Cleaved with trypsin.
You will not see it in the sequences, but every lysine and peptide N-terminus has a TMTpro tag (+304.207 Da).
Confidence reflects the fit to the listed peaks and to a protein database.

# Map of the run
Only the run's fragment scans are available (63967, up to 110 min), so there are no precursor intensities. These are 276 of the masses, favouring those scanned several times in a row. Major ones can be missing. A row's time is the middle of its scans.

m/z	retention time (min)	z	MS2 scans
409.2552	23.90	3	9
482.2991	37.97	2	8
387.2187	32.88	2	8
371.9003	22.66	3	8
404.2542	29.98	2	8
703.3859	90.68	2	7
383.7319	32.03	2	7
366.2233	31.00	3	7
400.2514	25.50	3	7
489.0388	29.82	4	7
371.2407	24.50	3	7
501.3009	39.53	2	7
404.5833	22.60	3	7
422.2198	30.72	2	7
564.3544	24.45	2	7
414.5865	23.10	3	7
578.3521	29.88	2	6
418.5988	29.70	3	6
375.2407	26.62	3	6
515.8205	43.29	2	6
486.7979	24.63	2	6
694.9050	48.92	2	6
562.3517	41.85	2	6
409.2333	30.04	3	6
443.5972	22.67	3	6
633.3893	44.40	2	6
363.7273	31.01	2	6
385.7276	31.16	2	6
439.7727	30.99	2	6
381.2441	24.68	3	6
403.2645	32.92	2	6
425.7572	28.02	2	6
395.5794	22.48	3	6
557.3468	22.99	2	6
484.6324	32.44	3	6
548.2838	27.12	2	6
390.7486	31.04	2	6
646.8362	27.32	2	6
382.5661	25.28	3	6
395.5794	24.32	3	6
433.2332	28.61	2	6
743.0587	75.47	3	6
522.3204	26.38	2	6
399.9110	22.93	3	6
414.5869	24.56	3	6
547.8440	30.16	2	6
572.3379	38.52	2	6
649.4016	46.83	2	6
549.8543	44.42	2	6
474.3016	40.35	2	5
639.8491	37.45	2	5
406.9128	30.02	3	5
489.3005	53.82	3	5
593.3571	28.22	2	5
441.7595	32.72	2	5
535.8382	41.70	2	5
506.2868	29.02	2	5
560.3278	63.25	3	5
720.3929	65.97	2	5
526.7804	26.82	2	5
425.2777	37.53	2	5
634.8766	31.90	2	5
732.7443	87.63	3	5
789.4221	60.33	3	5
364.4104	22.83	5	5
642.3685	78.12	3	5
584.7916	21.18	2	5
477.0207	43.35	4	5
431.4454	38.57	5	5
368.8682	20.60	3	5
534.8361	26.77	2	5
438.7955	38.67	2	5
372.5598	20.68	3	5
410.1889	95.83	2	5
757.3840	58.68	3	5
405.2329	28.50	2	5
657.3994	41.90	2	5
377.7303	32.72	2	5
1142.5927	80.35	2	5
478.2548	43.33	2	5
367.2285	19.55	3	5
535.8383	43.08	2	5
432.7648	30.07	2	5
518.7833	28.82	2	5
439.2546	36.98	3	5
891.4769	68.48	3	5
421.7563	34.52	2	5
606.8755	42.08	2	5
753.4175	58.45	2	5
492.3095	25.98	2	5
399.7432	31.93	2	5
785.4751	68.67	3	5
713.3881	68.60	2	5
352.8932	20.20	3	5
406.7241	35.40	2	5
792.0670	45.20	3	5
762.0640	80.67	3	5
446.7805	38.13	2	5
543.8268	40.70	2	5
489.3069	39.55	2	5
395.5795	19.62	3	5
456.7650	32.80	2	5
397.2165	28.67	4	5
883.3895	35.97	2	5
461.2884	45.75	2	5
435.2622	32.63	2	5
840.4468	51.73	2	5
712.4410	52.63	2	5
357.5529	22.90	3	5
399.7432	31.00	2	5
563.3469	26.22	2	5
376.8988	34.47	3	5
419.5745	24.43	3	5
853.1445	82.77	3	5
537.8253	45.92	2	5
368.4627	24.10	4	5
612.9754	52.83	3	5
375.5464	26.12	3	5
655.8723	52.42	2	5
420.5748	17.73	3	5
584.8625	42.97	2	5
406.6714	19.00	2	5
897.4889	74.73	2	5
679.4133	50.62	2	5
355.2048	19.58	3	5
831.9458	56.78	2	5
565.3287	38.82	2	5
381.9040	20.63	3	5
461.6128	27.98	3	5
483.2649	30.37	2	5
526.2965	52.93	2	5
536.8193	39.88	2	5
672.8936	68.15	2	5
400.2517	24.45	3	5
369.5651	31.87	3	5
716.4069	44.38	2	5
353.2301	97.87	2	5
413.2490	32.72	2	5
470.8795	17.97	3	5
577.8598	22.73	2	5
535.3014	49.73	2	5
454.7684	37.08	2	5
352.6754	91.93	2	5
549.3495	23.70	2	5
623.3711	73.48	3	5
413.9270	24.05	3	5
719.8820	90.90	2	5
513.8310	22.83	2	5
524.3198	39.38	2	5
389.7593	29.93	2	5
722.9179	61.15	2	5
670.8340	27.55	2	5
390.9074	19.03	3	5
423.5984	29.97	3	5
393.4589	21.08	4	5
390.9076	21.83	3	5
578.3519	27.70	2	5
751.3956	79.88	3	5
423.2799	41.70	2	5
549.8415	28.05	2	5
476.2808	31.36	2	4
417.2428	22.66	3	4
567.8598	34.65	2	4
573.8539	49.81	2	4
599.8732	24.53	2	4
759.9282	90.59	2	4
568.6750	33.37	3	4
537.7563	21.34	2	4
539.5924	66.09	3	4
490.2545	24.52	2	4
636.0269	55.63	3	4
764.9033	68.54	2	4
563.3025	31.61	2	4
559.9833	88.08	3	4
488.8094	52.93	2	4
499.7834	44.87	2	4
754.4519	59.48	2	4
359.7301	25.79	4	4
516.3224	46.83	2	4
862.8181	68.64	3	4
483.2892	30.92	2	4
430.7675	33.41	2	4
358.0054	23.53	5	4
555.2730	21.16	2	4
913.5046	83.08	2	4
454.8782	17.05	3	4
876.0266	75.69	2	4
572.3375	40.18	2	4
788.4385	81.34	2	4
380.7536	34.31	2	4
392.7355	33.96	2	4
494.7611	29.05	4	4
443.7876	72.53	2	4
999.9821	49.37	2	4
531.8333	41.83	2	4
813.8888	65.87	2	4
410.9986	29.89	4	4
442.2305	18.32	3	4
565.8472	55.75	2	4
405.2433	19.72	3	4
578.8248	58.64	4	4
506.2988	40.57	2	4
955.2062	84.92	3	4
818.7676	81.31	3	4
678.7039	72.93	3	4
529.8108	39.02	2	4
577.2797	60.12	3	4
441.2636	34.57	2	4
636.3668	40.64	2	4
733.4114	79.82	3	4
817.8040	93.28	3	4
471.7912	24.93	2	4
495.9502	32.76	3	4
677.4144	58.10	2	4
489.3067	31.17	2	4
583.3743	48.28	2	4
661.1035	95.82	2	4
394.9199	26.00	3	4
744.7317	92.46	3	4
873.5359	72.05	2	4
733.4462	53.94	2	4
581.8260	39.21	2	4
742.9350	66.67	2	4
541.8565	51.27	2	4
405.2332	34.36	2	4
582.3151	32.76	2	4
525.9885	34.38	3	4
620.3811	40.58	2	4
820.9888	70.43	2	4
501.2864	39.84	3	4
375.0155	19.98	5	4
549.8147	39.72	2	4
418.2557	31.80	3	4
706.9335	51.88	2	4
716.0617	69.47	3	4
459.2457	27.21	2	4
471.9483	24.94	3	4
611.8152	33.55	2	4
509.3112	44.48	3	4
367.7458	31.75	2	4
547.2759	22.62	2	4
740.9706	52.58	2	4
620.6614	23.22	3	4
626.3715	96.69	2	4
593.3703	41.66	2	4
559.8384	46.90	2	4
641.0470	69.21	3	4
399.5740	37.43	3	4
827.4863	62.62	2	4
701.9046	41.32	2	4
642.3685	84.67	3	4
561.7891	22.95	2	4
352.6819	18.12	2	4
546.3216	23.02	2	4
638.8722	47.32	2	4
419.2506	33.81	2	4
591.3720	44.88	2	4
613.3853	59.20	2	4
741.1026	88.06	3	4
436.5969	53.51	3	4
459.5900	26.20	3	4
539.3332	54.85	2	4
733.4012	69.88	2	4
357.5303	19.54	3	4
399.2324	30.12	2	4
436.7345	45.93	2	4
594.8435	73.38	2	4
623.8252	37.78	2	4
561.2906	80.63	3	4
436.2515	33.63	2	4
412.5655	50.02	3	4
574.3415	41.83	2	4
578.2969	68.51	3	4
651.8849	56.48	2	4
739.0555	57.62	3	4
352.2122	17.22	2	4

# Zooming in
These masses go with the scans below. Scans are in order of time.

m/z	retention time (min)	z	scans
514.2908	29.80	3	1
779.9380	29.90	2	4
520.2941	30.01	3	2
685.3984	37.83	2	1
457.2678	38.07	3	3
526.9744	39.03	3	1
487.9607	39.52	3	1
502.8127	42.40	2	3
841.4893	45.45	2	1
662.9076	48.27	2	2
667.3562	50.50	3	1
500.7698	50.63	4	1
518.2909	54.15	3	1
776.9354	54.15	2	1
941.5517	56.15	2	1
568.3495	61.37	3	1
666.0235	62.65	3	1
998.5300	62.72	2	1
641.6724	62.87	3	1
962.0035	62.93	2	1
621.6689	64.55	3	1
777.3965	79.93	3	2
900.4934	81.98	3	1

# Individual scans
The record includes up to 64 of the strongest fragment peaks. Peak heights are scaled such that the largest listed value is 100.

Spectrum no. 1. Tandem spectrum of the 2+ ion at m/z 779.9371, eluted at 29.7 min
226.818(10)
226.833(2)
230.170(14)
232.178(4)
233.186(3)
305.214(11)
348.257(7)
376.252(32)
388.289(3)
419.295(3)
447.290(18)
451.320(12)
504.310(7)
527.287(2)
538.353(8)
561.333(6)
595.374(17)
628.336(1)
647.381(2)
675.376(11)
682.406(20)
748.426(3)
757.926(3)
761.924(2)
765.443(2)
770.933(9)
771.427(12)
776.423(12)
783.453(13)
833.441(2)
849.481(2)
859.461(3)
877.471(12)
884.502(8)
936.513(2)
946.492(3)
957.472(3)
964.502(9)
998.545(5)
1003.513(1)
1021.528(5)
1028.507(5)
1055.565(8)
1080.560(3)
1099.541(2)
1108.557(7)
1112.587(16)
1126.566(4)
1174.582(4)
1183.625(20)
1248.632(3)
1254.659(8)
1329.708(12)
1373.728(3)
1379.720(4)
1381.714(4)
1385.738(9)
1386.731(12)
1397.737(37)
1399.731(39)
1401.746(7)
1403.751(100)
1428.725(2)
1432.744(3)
Matched peaks: 305.214 = cleaved tag | 348.257 = a1+ | 376.252 = b1+ | 419.295 = a2+ | 447.290 = b2+ | 451.320 = y1+ | 504.310 = b3+ | 538.353 = y2+ | 561.333 = b4+ | 595.374 = y3+ | 647.381 = a5+ | 675.376 = b5+ | 682.406 = y4+ | 748.426 = a6+ | 765.443 = y5-H2O+ | 770.933 = parent-H2O++ | 771.427 = parent-NH3++ | 776.423 = b6+ | 783.453 = y5+ | 849.481 = a7+ | 859.461 = b7-H2O+ | 877.471 = b7+ | 884.502 = y6+ | 936.513 = a8+ | 946.492 = b8-H2O+ | 964.502 = b8+ | 998.545 = y7+ | 1003.513 = b9-H2O+ | 1021.528 = b9+ | 1055.565 = y8+ | 1080.560 = a10+ | 1108.557 = b10+ | 1112.587 = y9+ | 1183.625 = y10+
Plausible peptides:
- AAGGNTTSGSK [very high, 99%]

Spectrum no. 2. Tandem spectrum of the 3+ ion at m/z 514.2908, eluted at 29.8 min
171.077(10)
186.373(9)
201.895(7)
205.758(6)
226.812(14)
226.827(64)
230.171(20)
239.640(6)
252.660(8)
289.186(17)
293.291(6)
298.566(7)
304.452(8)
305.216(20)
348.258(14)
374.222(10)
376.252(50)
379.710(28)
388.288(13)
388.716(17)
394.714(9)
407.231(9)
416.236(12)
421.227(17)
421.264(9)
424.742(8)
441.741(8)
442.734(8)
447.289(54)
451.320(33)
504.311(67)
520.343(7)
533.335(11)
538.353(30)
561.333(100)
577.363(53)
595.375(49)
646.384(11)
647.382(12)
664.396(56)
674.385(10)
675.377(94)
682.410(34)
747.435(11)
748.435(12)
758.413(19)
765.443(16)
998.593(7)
Matched peaks: none made
Plausible peptides: no peptide assigned

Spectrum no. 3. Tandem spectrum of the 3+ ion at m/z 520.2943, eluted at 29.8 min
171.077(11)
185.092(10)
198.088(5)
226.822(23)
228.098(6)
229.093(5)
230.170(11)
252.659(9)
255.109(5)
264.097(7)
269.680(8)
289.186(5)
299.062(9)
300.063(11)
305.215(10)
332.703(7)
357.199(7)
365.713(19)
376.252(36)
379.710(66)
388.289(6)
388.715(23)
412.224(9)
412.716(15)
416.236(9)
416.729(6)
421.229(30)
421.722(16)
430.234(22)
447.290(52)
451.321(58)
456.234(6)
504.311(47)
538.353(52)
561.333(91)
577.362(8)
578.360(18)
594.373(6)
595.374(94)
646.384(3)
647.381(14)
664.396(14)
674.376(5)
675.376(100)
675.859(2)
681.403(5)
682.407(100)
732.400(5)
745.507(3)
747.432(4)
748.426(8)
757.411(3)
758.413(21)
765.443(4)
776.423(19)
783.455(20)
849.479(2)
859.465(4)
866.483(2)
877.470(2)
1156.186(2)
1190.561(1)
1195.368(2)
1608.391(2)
The same neutral mass as scan 1, in a different charge state and at about the same time. Shared peaks include scan 1's b5+, b6+, b7+, y1+, y2+, y3+, y4+ and y5+.
Matched peaks: 229.093 = internal-GGN | 269.680 = y2++ | 289.186 = y3-H2O++ | 305.215 = cleaved tag | 332.703 = y4-H2O++ | 376.252 = b1+ | 447.290 = b2+ | 451.321 = y1+ | 504.311 = b3+ | 538.353 = y2+ | 561.333 = b4+ | 577.362 = y3-H2O+ | 595.374 = y3+ | 647.381 = a5+ | 664.396 = y4-H2O+ | 675.376 = b5+ | 682.407 = y4+ | 748.426 = a6+ | 758.413 = b6-H2O+ | 765.443 = y5-H2O+ | 776.423 = b6+ | 783.455 = y5+ | 849.479 = a7+ | 859.465 = b7-H2O+ | 877.470 = b7+
Plausible peptides:
- AAGGNTTSGSK [very high, 99%]

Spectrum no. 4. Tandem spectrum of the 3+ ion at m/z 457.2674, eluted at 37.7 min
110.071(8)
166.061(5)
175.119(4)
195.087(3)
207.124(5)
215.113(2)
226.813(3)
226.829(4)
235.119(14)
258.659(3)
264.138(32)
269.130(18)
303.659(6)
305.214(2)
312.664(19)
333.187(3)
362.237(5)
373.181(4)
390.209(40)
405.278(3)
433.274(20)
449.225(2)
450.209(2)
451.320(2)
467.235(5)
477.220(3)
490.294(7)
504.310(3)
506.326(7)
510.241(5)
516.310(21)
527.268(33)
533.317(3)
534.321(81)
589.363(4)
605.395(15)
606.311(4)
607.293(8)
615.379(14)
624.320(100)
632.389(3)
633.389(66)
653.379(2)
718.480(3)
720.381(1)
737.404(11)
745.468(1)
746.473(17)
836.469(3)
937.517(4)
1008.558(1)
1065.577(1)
Matched peaks: 110.071 = imm. H | 175.119 = y1+ | 195.087 = internal-HG | 207.124 = internal-PH-CO | 215.113 = y2-NH3+ | 235.119 = internal-PH | 264.138 = y5++ | 303.659 = y6-H2O++ | 305.214 = cleaved tag | 312.664 = y6++ | 333.187 = y3+ | 362.237 = b1+ | 373.181 = y4-NH3+ | 390.209 = y4+ | 405.278 = a2+ | 433.274 = b2+ | 450.209 = internal-PHGTG | 506.326 = a3+ | 510.241 = y5-NH3+ | 516.310 = b3-H2O+ | 527.268 = y5+ | 534.321 = b3+ | 605.395 = a4+ | 606.311 = y6-H2O+ | 607.293 = y6-NH3+ | 615.379 = b4-H2O+ | 624.320 = y6+ | 633.389 = b4+ | 718.480 = a5+ | 720.381 = y7-NH3+ | 737.404 = y7+ | 746.473 = b5+ | 836.469 = y8+ | 937.517 = y9+ | 1008.558 = y10+
Plausible peptides:
- GATVLPHGTGR [very high, 99%]

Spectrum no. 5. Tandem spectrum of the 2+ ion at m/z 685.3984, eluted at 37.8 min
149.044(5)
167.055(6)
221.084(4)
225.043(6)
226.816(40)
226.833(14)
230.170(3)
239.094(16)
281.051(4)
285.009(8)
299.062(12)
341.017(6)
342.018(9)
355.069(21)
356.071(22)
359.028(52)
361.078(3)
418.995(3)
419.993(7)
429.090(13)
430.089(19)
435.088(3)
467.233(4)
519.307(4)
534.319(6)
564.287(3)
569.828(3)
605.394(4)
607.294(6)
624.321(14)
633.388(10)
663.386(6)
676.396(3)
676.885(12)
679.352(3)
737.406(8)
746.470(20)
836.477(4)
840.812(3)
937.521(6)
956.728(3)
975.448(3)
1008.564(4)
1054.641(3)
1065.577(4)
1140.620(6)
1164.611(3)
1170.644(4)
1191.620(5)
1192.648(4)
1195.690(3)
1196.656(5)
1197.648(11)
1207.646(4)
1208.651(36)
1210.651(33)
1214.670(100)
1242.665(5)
The same neutral mass as scan 4, at another charge and at about the same time. Recurring here: that scan's b3+, b4+, b5+, y6+, y7+, y8+, y9+ and y10+.
Matched peaks: 519.307 = b8++ | 534.319 = b3+ | 569.828 = b9++ | 605.394 = a4+ | 607.294 = y6-NH3+ | 624.321 = y6+ | 633.388 = b4+ | 676.396 = parent-H2O++ | 676.885 = parent-NH3++ | 737.406 = y7+ | 746.470 = b5+ | 836.477 = y8+ | 937.521 = y9+ | 1008.564 = y10+ | 1195.690 = b10+
Plausible peptides:
- GATVLPHGTGR [very high, 99%]

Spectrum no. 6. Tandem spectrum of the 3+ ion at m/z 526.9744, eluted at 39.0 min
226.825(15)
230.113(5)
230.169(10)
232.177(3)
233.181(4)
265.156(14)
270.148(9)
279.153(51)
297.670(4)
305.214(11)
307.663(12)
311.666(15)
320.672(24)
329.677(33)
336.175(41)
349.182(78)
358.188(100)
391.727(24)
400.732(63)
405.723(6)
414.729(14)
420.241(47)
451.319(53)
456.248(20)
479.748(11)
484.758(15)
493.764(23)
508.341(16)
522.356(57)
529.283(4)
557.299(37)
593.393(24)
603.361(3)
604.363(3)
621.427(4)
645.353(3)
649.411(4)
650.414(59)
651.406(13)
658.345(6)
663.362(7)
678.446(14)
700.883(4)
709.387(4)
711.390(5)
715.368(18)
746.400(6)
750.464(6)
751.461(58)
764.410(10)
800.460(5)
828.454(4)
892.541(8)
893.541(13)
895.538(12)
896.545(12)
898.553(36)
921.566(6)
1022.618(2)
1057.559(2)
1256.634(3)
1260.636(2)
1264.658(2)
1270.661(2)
Matched peaks: 230.113 = internal-TGA | 270.148 = b2-H2O++ | 279.153 = b2++ | 305.214 = cleaved tag | 320.672 = b3-H2O++ | 329.677 = b3++ | 349.182 = b4-H2O++ | 358.188 = b4++ | 405.723 = b5-H2O++ | 414.729 = b5++ | 420.241 = b1+ | 451.319 = y1+ | 456.248 = b6-H2O++ | 484.758 = b7-H2O++ | 493.764 = b7++ | 522.356 = y2+ | 529.283 = b8++ | 557.299 = b2+ | 593.393 = y3+ | 650.414 = y4+ | 658.345 = b3+ | 715.368 = b4+ | 751.461 = y5+ | 800.460 = a5+ | 828.454 = b5+ | 921.566 = y7+ | 1022.618 = y8+ | 1057.559 = b8+
Plausible peptides:
- N(deam)HTGITGAAK [very high, 99%]

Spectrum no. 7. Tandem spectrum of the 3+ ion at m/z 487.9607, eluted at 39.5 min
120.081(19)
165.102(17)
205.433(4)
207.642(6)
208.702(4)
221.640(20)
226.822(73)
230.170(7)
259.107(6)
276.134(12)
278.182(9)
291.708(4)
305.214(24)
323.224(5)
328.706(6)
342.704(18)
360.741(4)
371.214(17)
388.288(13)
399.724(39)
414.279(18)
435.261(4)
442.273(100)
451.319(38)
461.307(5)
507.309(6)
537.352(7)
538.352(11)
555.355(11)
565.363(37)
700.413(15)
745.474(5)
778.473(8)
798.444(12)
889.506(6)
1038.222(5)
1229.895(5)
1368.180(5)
Matched peaks: 221.640 = b1++ | 278.182 = b2++ | 305.214 = cleaved tag | 342.704 = b3++ | 371.214 = b4++ | 399.724 = b5++ | 414.279 = a1+ | 442.273 = b1+ | 451.319 = y1+ | 555.355 = b2+ | 565.363 = y2+ | 778.473 = y5+ | 798.444 = b5+ | 889.506 = y6-H2O+
Plausible peptides:
- HLEGGVNK [very high, 99%]

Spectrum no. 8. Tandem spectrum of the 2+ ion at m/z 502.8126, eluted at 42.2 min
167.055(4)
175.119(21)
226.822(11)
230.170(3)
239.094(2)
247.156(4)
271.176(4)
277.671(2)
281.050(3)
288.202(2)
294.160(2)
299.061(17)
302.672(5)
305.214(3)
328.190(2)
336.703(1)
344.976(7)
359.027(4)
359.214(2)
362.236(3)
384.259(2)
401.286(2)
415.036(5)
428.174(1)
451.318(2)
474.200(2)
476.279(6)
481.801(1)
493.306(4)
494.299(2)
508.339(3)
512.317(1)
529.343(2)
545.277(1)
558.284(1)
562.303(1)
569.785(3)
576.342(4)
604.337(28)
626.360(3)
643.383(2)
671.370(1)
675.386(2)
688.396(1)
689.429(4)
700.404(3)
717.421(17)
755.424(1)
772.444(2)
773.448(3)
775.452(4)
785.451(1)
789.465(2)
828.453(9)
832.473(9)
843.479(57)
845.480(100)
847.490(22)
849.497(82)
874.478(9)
Matched peaks: 175.119 = y1+ | 271.176 = y2-NH3+ | 288.202 = y2+ | 305.214 = cleaved tag | 362.236 = b1+ | 476.279 = b2+ | 494.299 = parent-NH3++ | 512.317 = y5-NH3+ | 529.343 = y5+ | 626.360 = y6-NH3+ | 643.383 = y6+ | 689.429 = a5+ | 717.421 = b5+
Plausible peptides:
- GNLGALR [low, 45%]

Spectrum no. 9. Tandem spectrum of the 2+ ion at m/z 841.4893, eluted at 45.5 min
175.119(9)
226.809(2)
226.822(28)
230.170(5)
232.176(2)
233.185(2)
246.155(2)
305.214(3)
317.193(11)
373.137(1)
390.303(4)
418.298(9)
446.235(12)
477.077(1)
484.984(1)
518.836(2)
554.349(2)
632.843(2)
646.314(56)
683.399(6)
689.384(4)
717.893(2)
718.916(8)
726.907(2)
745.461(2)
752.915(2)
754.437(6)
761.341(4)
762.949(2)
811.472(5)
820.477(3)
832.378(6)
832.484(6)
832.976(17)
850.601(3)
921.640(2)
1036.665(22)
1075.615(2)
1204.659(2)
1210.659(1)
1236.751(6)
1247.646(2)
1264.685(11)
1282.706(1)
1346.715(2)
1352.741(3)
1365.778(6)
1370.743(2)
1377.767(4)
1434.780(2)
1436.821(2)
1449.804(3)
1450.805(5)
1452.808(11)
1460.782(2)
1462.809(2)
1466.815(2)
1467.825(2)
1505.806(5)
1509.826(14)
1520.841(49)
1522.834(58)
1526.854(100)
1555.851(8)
Matched peaks: 175.119 = y1+ | 246.155 = y2+ | 305.214 = cleaved tag | 317.193 = y3+ | 390.303 = a1+ | 418.298 = b1+ | 446.235 = y4+ | 554.349 = b5++ | 632.843 = y9++ | 646.314 = y6+ | 683.399 = b7++ | 718.916 = b8++ | 754.437 = b9++ | 761.341 = y7+ | 832.378 = y8+ | 832.484 = parent-H2O++ | 832.976 = parent-NH3++ | 850.601 = b2+ | 921.640 = b3+ | 1036.665 = b4+ | 1236.751 = b6+ | 1247.646 = y9-NH3+ | 1264.685 = y9+ | 1365.778 = b7+ | 1436.821 = b8+
Plausible peptides:
- IKADAEEAAR [very high, 99%]

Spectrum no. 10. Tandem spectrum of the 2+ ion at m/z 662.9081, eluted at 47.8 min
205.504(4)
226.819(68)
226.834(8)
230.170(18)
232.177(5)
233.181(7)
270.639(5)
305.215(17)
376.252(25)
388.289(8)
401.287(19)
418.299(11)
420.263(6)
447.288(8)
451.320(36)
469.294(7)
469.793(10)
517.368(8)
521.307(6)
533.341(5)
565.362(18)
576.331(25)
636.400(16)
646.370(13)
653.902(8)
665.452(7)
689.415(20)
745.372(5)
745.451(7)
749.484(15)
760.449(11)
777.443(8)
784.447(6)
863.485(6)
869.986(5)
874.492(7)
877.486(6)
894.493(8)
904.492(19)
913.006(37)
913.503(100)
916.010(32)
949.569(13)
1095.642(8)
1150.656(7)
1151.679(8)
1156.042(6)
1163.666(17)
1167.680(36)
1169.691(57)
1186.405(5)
Matched peaks: 305.215 = cleaved tag | 376.252 = b1+ | 447.288 = b2+ | 451.320 = y1+ | 565.362 = y2+ | 576.331 = b3+ | 636.400 = y3+ | 653.902 = parent-H2O++ | 689.415 = b4+ | 749.484 = y4+ | 760.449 = b5+ | 874.492 = b6+ | 949.569 = y6+
Plausible peptides:
- AAELANK [high, 90%]

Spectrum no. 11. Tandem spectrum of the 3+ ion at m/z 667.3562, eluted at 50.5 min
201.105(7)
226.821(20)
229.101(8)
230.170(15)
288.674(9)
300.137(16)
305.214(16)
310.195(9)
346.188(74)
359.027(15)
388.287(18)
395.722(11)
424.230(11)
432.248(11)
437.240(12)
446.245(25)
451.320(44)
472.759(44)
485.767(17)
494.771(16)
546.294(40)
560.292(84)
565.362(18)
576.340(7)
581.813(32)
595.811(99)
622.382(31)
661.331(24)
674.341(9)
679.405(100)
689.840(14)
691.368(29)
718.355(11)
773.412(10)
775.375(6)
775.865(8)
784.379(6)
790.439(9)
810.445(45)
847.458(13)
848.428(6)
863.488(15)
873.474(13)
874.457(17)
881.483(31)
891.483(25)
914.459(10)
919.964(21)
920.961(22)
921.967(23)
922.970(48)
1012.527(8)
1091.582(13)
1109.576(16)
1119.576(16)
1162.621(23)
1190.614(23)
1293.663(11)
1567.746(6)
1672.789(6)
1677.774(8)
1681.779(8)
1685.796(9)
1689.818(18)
Matched peaks: 201.105 = internal-PM-CO | 229.101 = internal-PM | 288.674 = b2++ | 300.137 = internal-PMA | 305.214 = cleaved tag | 346.188 = b3++ | 395.722 = b4++ | 437.240 = b5-H2O++ | 446.245 = b5++ | 451.320 = y1+ | 485.767 = b6-H2O++ | 494.771 = b6++ | 560.292 = b7++ | 565.362 = y2+ | 576.340 = b2+ | 595.811 = b8++ | 622.382 = y3+ | 661.331 = b9++ | 674.341 = b3-NH3+ | 679.405 = y4+ | 689.840 = b10++ | 691.368 = b3+ | 718.355 = b11++ | 773.412 = b4-NH3+ | 775.375 = b12++ | 790.439 = b4+ | 810.445 = y5+ | 863.488 = a5+ | 873.474 = b5-H2O+ | 874.457 = b5-NH3+ | 881.483 = y6+ | 891.483 = b5+ | 1012.527 = y7+ | 1091.582 = a7+ | 1109.576 = y8+ | 1119.576 = b7+ | 1162.621 = a8+ | 1190.614 = b8+
Plausible peptides:
- RDDVTPMAMGGNK [very high, 99%]

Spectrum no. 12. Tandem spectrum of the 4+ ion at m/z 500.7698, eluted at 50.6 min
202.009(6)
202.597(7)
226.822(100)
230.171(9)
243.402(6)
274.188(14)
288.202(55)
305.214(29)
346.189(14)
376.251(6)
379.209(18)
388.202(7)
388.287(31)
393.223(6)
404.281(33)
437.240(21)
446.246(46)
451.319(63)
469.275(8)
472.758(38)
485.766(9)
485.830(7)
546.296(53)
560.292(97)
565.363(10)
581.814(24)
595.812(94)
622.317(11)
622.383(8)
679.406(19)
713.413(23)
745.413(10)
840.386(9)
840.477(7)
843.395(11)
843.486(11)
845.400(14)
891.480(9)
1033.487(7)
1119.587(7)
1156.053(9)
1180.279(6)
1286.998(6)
Same neutral mass as scan 11, at another charge and at about the same time. The peaks in common include scan 11's b5++, b7+, b7++, b8++, y1+, y2+, y3+ and y4+.
Matched peaks: 305.214 = cleaved tag | 346.189 = b3++ | 437.240 = b5-H2O++ | 446.246 = b5++ | 451.319 = y1+ | 485.766 = b6-H2O++ | 560.292 = b7++ | 565.363 = y2+ | 595.812 = b8++ | 622.383 = y3+ | 679.406 = y4+ | 891.480 = b5+ | 1119.587 = b7+
Plausible peptides:
- RDDVTPMAMGGNK [very high, 99%]

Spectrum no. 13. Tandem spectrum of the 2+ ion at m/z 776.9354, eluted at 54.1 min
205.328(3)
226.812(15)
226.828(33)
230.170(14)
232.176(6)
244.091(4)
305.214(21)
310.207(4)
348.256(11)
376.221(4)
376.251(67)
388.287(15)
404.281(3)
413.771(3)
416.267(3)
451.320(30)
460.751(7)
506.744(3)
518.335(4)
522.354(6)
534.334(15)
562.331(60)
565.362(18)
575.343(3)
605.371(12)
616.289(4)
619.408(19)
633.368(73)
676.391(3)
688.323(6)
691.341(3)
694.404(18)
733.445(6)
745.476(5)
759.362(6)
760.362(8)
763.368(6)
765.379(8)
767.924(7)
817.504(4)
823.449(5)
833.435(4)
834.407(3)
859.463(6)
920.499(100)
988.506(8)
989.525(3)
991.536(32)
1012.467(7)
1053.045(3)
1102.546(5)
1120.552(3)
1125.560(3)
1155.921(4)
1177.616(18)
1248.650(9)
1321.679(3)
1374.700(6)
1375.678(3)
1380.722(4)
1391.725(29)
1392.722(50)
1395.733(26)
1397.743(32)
Matched peaks: 244.091 = internal-EN | 305.214 = cleaved tag | 348.256 = a1+ | 376.251 = b1+ | 451.320 = y1+ | 460.751 = y5++ | 534.334 = a2+ | 562.331 = b2+ | 565.362 = y2+ | 605.371 = a3+ | 633.368 = b3+ | 676.391 = y3-H2O+ | 694.404 = y3+ | 767.924 = parent-H2O++ | 823.449 = y4+ | 859.463 = b5+ | 920.499 = y5+ | 988.506 = b6+ | 991.536 = y6+ | 1102.546 = b7+ | 1177.616 = y7+
Plausible peptides:
- AWAPEENK [very high, 99%]

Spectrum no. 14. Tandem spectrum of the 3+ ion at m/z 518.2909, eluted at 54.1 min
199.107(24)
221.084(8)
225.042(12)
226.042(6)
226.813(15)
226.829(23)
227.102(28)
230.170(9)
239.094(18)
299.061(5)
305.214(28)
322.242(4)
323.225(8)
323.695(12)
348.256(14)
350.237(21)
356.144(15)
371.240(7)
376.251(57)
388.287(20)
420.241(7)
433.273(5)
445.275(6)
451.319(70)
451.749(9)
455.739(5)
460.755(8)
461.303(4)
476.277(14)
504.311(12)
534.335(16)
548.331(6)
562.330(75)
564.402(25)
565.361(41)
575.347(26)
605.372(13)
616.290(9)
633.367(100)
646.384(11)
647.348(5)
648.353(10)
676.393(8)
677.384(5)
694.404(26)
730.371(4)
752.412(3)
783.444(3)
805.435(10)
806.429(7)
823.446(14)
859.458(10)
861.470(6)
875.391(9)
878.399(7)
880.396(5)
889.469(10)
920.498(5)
The same neutral mass as scan 13, at another charge and at about the same time. Shared peaks include that scan's b3+, b5+, y1+, y2+, y3+, y4+, y5+ and y5++.
Matched peaks: 199.107 = internal-PE-CO | 227.102 = internal-PE | 305.214 = cleaved tag | 348.256 = a1+ | 356.144 = internal-PEE | 376.251 = b1+ | 451.319 = y1+ | 451.749 = y5-H2O++ | 460.755 = y5++ | 534.335 = a2+ | 548.331 = y2-NH3+ | 562.330 = b2+ | 565.361 = y2+ | 605.372 = a3+ | 633.367 = b3+ | 676.393 = y3-H2O+ | 677.384 = y3-NH3+ | 694.404 = y3+ | 805.435 = y4-H2O+ | 823.446 = y4+ | 859.458 = b5+ | 920.498 = y5+
Plausible peptides:
- AWAPEENK [very high, 99%]

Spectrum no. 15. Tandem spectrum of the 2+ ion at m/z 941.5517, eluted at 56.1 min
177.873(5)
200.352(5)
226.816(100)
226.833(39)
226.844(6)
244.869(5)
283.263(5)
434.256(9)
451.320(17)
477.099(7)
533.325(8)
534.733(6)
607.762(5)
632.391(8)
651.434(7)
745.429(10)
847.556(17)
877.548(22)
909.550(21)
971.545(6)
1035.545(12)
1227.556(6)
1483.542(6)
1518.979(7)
Matched peaks: 434.256 = b1+ | 451.320 = y1+ | 533.325 = b2+ | 632.391 = b3+ | 651.434 = y3+ | 847.556 = y5+ | 909.550 = parent-CH4SO++ | 971.545 = b7-CH4SO+ | 1035.545 = b7+
Plausible peptides:
- EVVM(ox)AGQPVTVK [very high, 99%]

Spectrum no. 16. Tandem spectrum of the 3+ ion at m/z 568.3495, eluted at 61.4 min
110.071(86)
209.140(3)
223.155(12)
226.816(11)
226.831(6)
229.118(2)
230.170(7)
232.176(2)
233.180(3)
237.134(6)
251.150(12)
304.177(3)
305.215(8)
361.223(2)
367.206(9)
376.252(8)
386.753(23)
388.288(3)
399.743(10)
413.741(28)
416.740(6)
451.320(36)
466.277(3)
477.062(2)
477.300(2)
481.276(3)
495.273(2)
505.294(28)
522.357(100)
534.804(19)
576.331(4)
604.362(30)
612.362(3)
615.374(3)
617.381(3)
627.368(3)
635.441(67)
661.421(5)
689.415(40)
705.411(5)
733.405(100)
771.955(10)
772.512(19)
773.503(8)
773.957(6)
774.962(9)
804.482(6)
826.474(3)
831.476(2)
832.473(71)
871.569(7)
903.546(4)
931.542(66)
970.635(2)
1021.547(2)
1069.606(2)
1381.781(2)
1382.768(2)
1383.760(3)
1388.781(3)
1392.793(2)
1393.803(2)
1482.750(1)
Matched peaks: 110.071 = imm. H | 209.140 = internal-VH-CO | 223.155 = internal-HL-CO | 229.118 = internal-EV | 237.134 = internal-VH | 251.150 = internal-HL | 305.215 = cleaved tag | 376.252 = b1+ | 386.753 = y4++ | 451.320 = y1+ | 477.300 = a2+ | 505.294 = b2+ | 522.357 = y2+ | 534.804 = b7++ | 604.362 = b3+ | 635.441 = y3+ | 705.411 = a4+ | 733.405 = b4+ | 804.482 = a5+ | 832.473 = b5+ | 871.569 = y5+ | 903.546 = a6+ | 931.542 = b6+ | 970.635 = y6+
Plausible peptides:
- AEVEVVHLAK [very high, 99%]

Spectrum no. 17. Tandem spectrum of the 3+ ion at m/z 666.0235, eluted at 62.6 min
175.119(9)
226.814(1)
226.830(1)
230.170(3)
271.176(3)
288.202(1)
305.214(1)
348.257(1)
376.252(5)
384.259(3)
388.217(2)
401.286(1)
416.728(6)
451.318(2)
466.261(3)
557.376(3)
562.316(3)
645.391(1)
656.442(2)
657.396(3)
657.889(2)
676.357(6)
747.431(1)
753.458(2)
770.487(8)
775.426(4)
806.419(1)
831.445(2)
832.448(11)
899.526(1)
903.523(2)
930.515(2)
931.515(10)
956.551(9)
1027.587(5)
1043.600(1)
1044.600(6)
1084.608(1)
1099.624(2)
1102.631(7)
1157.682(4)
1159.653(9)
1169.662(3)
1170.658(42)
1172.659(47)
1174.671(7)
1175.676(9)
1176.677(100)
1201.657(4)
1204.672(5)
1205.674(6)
Matched peaks: 305.214 = cleaved tag | 451.318 = y1+ | 806.419 = b5+ | 1027.587 = y7+
Plausible peptides:
- VEADSYSGSMTLK [high, 90%]
Likely co-fragmented peptide: AGENVGVLLR [z=2] - 175.119 = y1+ | 288.202 = y2+ | 401.286 = y3+ | 557.376 = y5+ | 562.316 = b3+ | 656.442 = y6+ | 676.357 = b4+ | 770.487 = y7+ | 775.426 = b5+ | 832.448 = b6+ | 899.526 = y8+ | 931.515 = b7+ | 956.551 = y9+ | 1044.600 = b8+ | 1157.682 = b9+

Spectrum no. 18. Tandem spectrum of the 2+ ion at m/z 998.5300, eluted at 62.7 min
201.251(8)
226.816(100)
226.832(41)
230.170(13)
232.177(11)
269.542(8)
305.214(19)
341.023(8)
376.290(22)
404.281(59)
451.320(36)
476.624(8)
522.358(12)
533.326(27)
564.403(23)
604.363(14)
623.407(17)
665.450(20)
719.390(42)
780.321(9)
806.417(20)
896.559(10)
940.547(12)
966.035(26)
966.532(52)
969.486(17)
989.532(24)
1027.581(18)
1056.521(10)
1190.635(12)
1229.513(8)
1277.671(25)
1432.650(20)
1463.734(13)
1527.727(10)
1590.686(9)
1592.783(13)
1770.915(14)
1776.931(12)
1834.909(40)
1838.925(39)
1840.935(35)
The same neutral mass as scan 17, at another charge and at about the same time. Recurring here: scan 17's b5+, y1+ and y7+.
Matched peaks: 305.214 = cleaved tag | 376.290 = a1+ | 404.281 = b1+ | 451.320 = y1+ | 533.326 = b2+ | 564.403 = y2+ | 604.363 = b3+ | 665.450 = y3+ | 719.390 = b4+ | 806.417 = b5+ | 940.547 = y6+ | 969.486 = b6+ | 989.532 = parent-H2O++ | 1027.581 = y7+ | 1056.521 = b7+ | 1190.635 = y8+ | 1277.671 = y9+ | 1432.650 = b11+ | 1463.734 = y11+ | 1527.727 = b12-H2O+ | 1592.783 = y12+
Plausible peptides:
- VEADSYSGSMTLK [very high, 99%]

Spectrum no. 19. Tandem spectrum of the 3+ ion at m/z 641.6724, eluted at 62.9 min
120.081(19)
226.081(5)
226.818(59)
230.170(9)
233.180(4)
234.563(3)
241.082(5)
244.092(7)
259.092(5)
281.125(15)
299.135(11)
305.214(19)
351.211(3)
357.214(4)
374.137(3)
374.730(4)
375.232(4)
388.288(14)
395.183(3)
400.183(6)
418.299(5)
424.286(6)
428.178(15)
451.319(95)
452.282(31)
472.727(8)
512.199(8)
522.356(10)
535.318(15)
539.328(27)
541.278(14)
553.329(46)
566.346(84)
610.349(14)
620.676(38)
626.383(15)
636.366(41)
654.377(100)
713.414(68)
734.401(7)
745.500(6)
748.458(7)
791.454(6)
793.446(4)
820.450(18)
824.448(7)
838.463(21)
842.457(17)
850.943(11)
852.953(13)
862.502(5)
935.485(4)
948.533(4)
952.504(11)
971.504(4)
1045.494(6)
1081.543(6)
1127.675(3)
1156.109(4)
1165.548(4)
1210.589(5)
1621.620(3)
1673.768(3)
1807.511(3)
Matched peaks: 120.081 = imm. F | 226.081 = internal-NE-H2O | 241.082 = internal-EE-H2O | 244.092 = internal-NE | 259.092 = internal-EE | 281.125 = internal-PSN-H2O | 299.135 = internal-PSN | 305.214 = cleaved tag | 357.214 = y3++ | 400.183 = internal-TPSN | 424.286 = a1+ | 428.178 = internal-PSNE | 451.319 = y1+ | 452.282 = b1+ | 535.318 = b2-H2O+ | 553.329 = b2+ | 566.346 = y2+ | 626.383 = a3+ | 636.366 = b3-H2O+ | 654.377 = b3+ | 713.414 = y3+ | 820.450 = b5-H2O+ | 824.448 = y4-H2O+ | 838.463 = b5+ | 842.457 = y4+ | 935.485 = b6-NH3+ | 952.504 = b6+ | 971.504 = y5+ | 1081.543 = b7+ | 1210.589 = b8+
Plausible peptides:
- FTTPSNEEFDK [very high, 99%]

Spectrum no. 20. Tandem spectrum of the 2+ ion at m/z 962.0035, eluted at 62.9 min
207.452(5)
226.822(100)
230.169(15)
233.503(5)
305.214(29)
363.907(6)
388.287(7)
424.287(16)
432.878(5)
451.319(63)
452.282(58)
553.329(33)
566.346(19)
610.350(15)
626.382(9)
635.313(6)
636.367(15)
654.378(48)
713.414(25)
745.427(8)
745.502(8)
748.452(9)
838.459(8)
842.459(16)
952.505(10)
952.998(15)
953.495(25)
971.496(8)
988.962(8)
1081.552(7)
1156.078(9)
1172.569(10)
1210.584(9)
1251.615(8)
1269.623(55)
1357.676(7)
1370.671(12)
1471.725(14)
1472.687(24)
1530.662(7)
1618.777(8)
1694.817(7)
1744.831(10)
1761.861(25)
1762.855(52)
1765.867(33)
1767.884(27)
The same neutral mass as scan 19, at another charge and at about the same time. Recurring here: scan 19's b6+, b7+, b8+, y1+, y2+, y3+, y4+ and y5+.
Matched peaks: 305.214 = cleaved tag | 424.287 = a1+ | 451.319 = y1+ | 452.282 = b1+ | 553.329 = b2+ | 566.346 = y2+ | 626.382 = a3+ | 635.313 = y8++ | 636.367 = b3-H2O+ | 654.378 = b3+ | 713.414 = y3+ | 838.459 = b5+ | 842.459 = y4+ | 952.505 = b6+ | 952.998 = parent-H2O++ | 953.495 = parent-NH3++ | 971.496 = y5+ | 1081.552 = b7+ | 1172.569 = y7+ | 1210.584 = b8+ | 1251.615 = y8-H2O+ | 1269.623 = y8+ | 1357.676 = b9+ | 1370.671 = y9+ | 1471.725 = y10+ | 1472.687 = b10+
Plausible peptides:
- FTTPSNEEFDK [very high, 99%]

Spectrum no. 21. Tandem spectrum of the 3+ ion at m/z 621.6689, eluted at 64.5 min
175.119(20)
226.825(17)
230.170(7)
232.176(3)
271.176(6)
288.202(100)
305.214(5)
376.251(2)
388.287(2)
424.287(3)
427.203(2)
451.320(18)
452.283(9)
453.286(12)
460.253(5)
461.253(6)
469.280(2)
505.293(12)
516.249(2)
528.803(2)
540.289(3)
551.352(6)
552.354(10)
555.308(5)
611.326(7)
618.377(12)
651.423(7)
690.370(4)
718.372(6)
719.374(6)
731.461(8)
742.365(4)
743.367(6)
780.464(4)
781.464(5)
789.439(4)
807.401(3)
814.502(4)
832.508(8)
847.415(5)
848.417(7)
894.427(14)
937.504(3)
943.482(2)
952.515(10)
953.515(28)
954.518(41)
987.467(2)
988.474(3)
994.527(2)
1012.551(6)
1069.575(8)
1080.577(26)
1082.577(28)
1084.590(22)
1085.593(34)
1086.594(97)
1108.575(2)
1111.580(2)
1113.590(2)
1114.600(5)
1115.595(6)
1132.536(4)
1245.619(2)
Matched peaks: 175.119 = y1+ | 271.176 = y2-NH3+ | 288.202 = y2+ | 305.214 = cleaved tag | 376.251 = b1+ | 505.293 = b2+ | 516.249 = y8++ | 528.803 = b7++ | 618.377 = b3+ | 731.461 = b4+ | 807.401 = y6+ | 814.502 = b5-H2O+ | 832.508 = b5+ | 894.427 = y7+ | 1132.536 = y9+ | 1245.619 = y10+
Plausible peptides:
- AEILTHSQFEDLR [very high, 99%]
Likely co-fragmented peptide: YSYEASLMALHDR [z=3] - 427.203 = y3+ | 540.289 = y4+ | 555.308 = b2+ | 611.326 = y5+ | 718.372 = b3+ | 742.365 = y6+ | 847.415 = b4+

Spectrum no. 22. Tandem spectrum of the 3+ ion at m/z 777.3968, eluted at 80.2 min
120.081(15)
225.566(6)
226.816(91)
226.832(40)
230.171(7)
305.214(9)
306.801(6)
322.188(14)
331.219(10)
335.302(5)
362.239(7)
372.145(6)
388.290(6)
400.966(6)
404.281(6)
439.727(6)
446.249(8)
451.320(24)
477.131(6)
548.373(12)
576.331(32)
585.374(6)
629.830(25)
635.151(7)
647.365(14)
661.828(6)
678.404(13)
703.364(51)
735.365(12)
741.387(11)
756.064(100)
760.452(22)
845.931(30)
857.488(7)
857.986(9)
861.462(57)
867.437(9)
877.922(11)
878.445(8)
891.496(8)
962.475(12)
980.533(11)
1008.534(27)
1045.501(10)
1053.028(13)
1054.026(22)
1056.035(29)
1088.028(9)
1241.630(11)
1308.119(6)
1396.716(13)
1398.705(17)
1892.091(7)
Matched peaks: 120.081 = imm. F | 305.214 = cleaved tag | 331.219 = y2+ | 362.239 = b1+ | 439.727 = y7++ | 576.331 = b3+ | 629.830 = y11-CH4SO++ | 661.828 = y11++ | 703.364 = y12-CH4SO++ | 735.365 = y12++ | 756.064 = parent-CH4SO+++ | 845.931 = y15-CH4SO++ | 861.462 = b6+ | 877.922 = y15++ | 878.445 = y7+ | 962.475 = y8-NH3+ | 980.533 = a7+ | 1008.534 = b7+
Plausible peptides:
- GVDLGDFPVM(ox)TFAEAERR [high, 90%]

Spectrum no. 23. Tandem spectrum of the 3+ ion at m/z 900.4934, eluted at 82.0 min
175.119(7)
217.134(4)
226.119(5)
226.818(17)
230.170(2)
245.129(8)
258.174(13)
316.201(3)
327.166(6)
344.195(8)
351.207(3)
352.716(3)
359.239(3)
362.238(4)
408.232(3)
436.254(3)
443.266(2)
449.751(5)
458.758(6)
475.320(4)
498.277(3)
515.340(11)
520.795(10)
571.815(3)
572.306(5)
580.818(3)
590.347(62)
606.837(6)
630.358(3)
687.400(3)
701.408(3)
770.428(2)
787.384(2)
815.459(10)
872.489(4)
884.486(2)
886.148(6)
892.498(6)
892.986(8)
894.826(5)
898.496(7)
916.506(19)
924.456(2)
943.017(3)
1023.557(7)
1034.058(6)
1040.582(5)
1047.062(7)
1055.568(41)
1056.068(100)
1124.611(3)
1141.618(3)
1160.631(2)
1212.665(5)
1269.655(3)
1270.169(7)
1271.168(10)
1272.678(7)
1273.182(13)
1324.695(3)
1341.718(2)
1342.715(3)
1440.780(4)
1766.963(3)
Matched peaks: 175.119 = y1+ | 217.134 = internal-PF-CO | 226.119 = internal-PQ | 245.129 = internal-PF | 258.174 = y4++ | 327.166 = internal-PQT | 344.195 = internal-PFV | 351.207 = y6++ | 362.238 = b1+ | 443.266 = internal-PFVV | 475.320 = b2+ | 515.340 = y4+ | 520.795 = y9++ | 572.306 = internal-PFVVE | 590.347 = b3+ | 606.837 = y11++ | 687.400 = b4+ | 701.408 = y6+ | 770.428 = y14++ | 815.459 = b5+ | 892.498 = y16++ | 894.826 = parent-NH3+++ | 898.496 = b6-H2O+ | 916.506 = b6+ | 943.017 = y17++ | 1023.557 = y9-NH3+ | 1040.582 = y9+ | 1047.062 = y19-NH3++ | 1055.568 = y19++ | 1056.068 = y19++ 13C | 1124.611 = y10-NH3+ | 1160.631 = b8+ | 1212.665 = y11+ | 1324.695 = y12-NH3+ | 1341.718 = y12+ | 1342.715 = y12+ 13C | 1440.780 = y13+ | 1766.963 = y16-NH3+
Plausible peptides:
- GLDPQTPFVVEATPLEADALRR [very high, 99%]

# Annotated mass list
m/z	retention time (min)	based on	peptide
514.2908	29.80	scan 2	unassigned
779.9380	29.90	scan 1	AAGGNTTSGSK
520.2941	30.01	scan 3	AAGGNTTSGSK
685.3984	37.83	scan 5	GATVLPHGTGR
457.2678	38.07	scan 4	GATVLPHGTGR
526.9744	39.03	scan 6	N(deam)HTGITGAAK
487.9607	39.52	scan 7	HLEGGVNK
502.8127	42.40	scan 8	GNLGALR (only a guess)
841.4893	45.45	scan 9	IKADAEEAAR
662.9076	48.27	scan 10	AAELANK
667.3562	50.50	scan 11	RDDVTPMAMGGNK
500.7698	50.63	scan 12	RDDVTPMAMGGNK
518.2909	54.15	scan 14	AWAPEENK
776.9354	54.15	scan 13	AWAPEENK
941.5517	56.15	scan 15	EVVM(ox)AGQPVTVK
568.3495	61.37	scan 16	AEVEVVHLAK
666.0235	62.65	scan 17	VEADSYSGSMTLK
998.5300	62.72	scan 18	VEADSYSGSMTLK
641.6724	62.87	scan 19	FTTPSNEEFDK
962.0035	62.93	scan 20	FTTPSNEEFDK
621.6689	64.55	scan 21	AEILTHSQFEDLR
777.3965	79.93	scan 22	GVDLGDFPVM(ox)TFAEAERR
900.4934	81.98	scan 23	GLDPQTPFVVEATPLEADALRR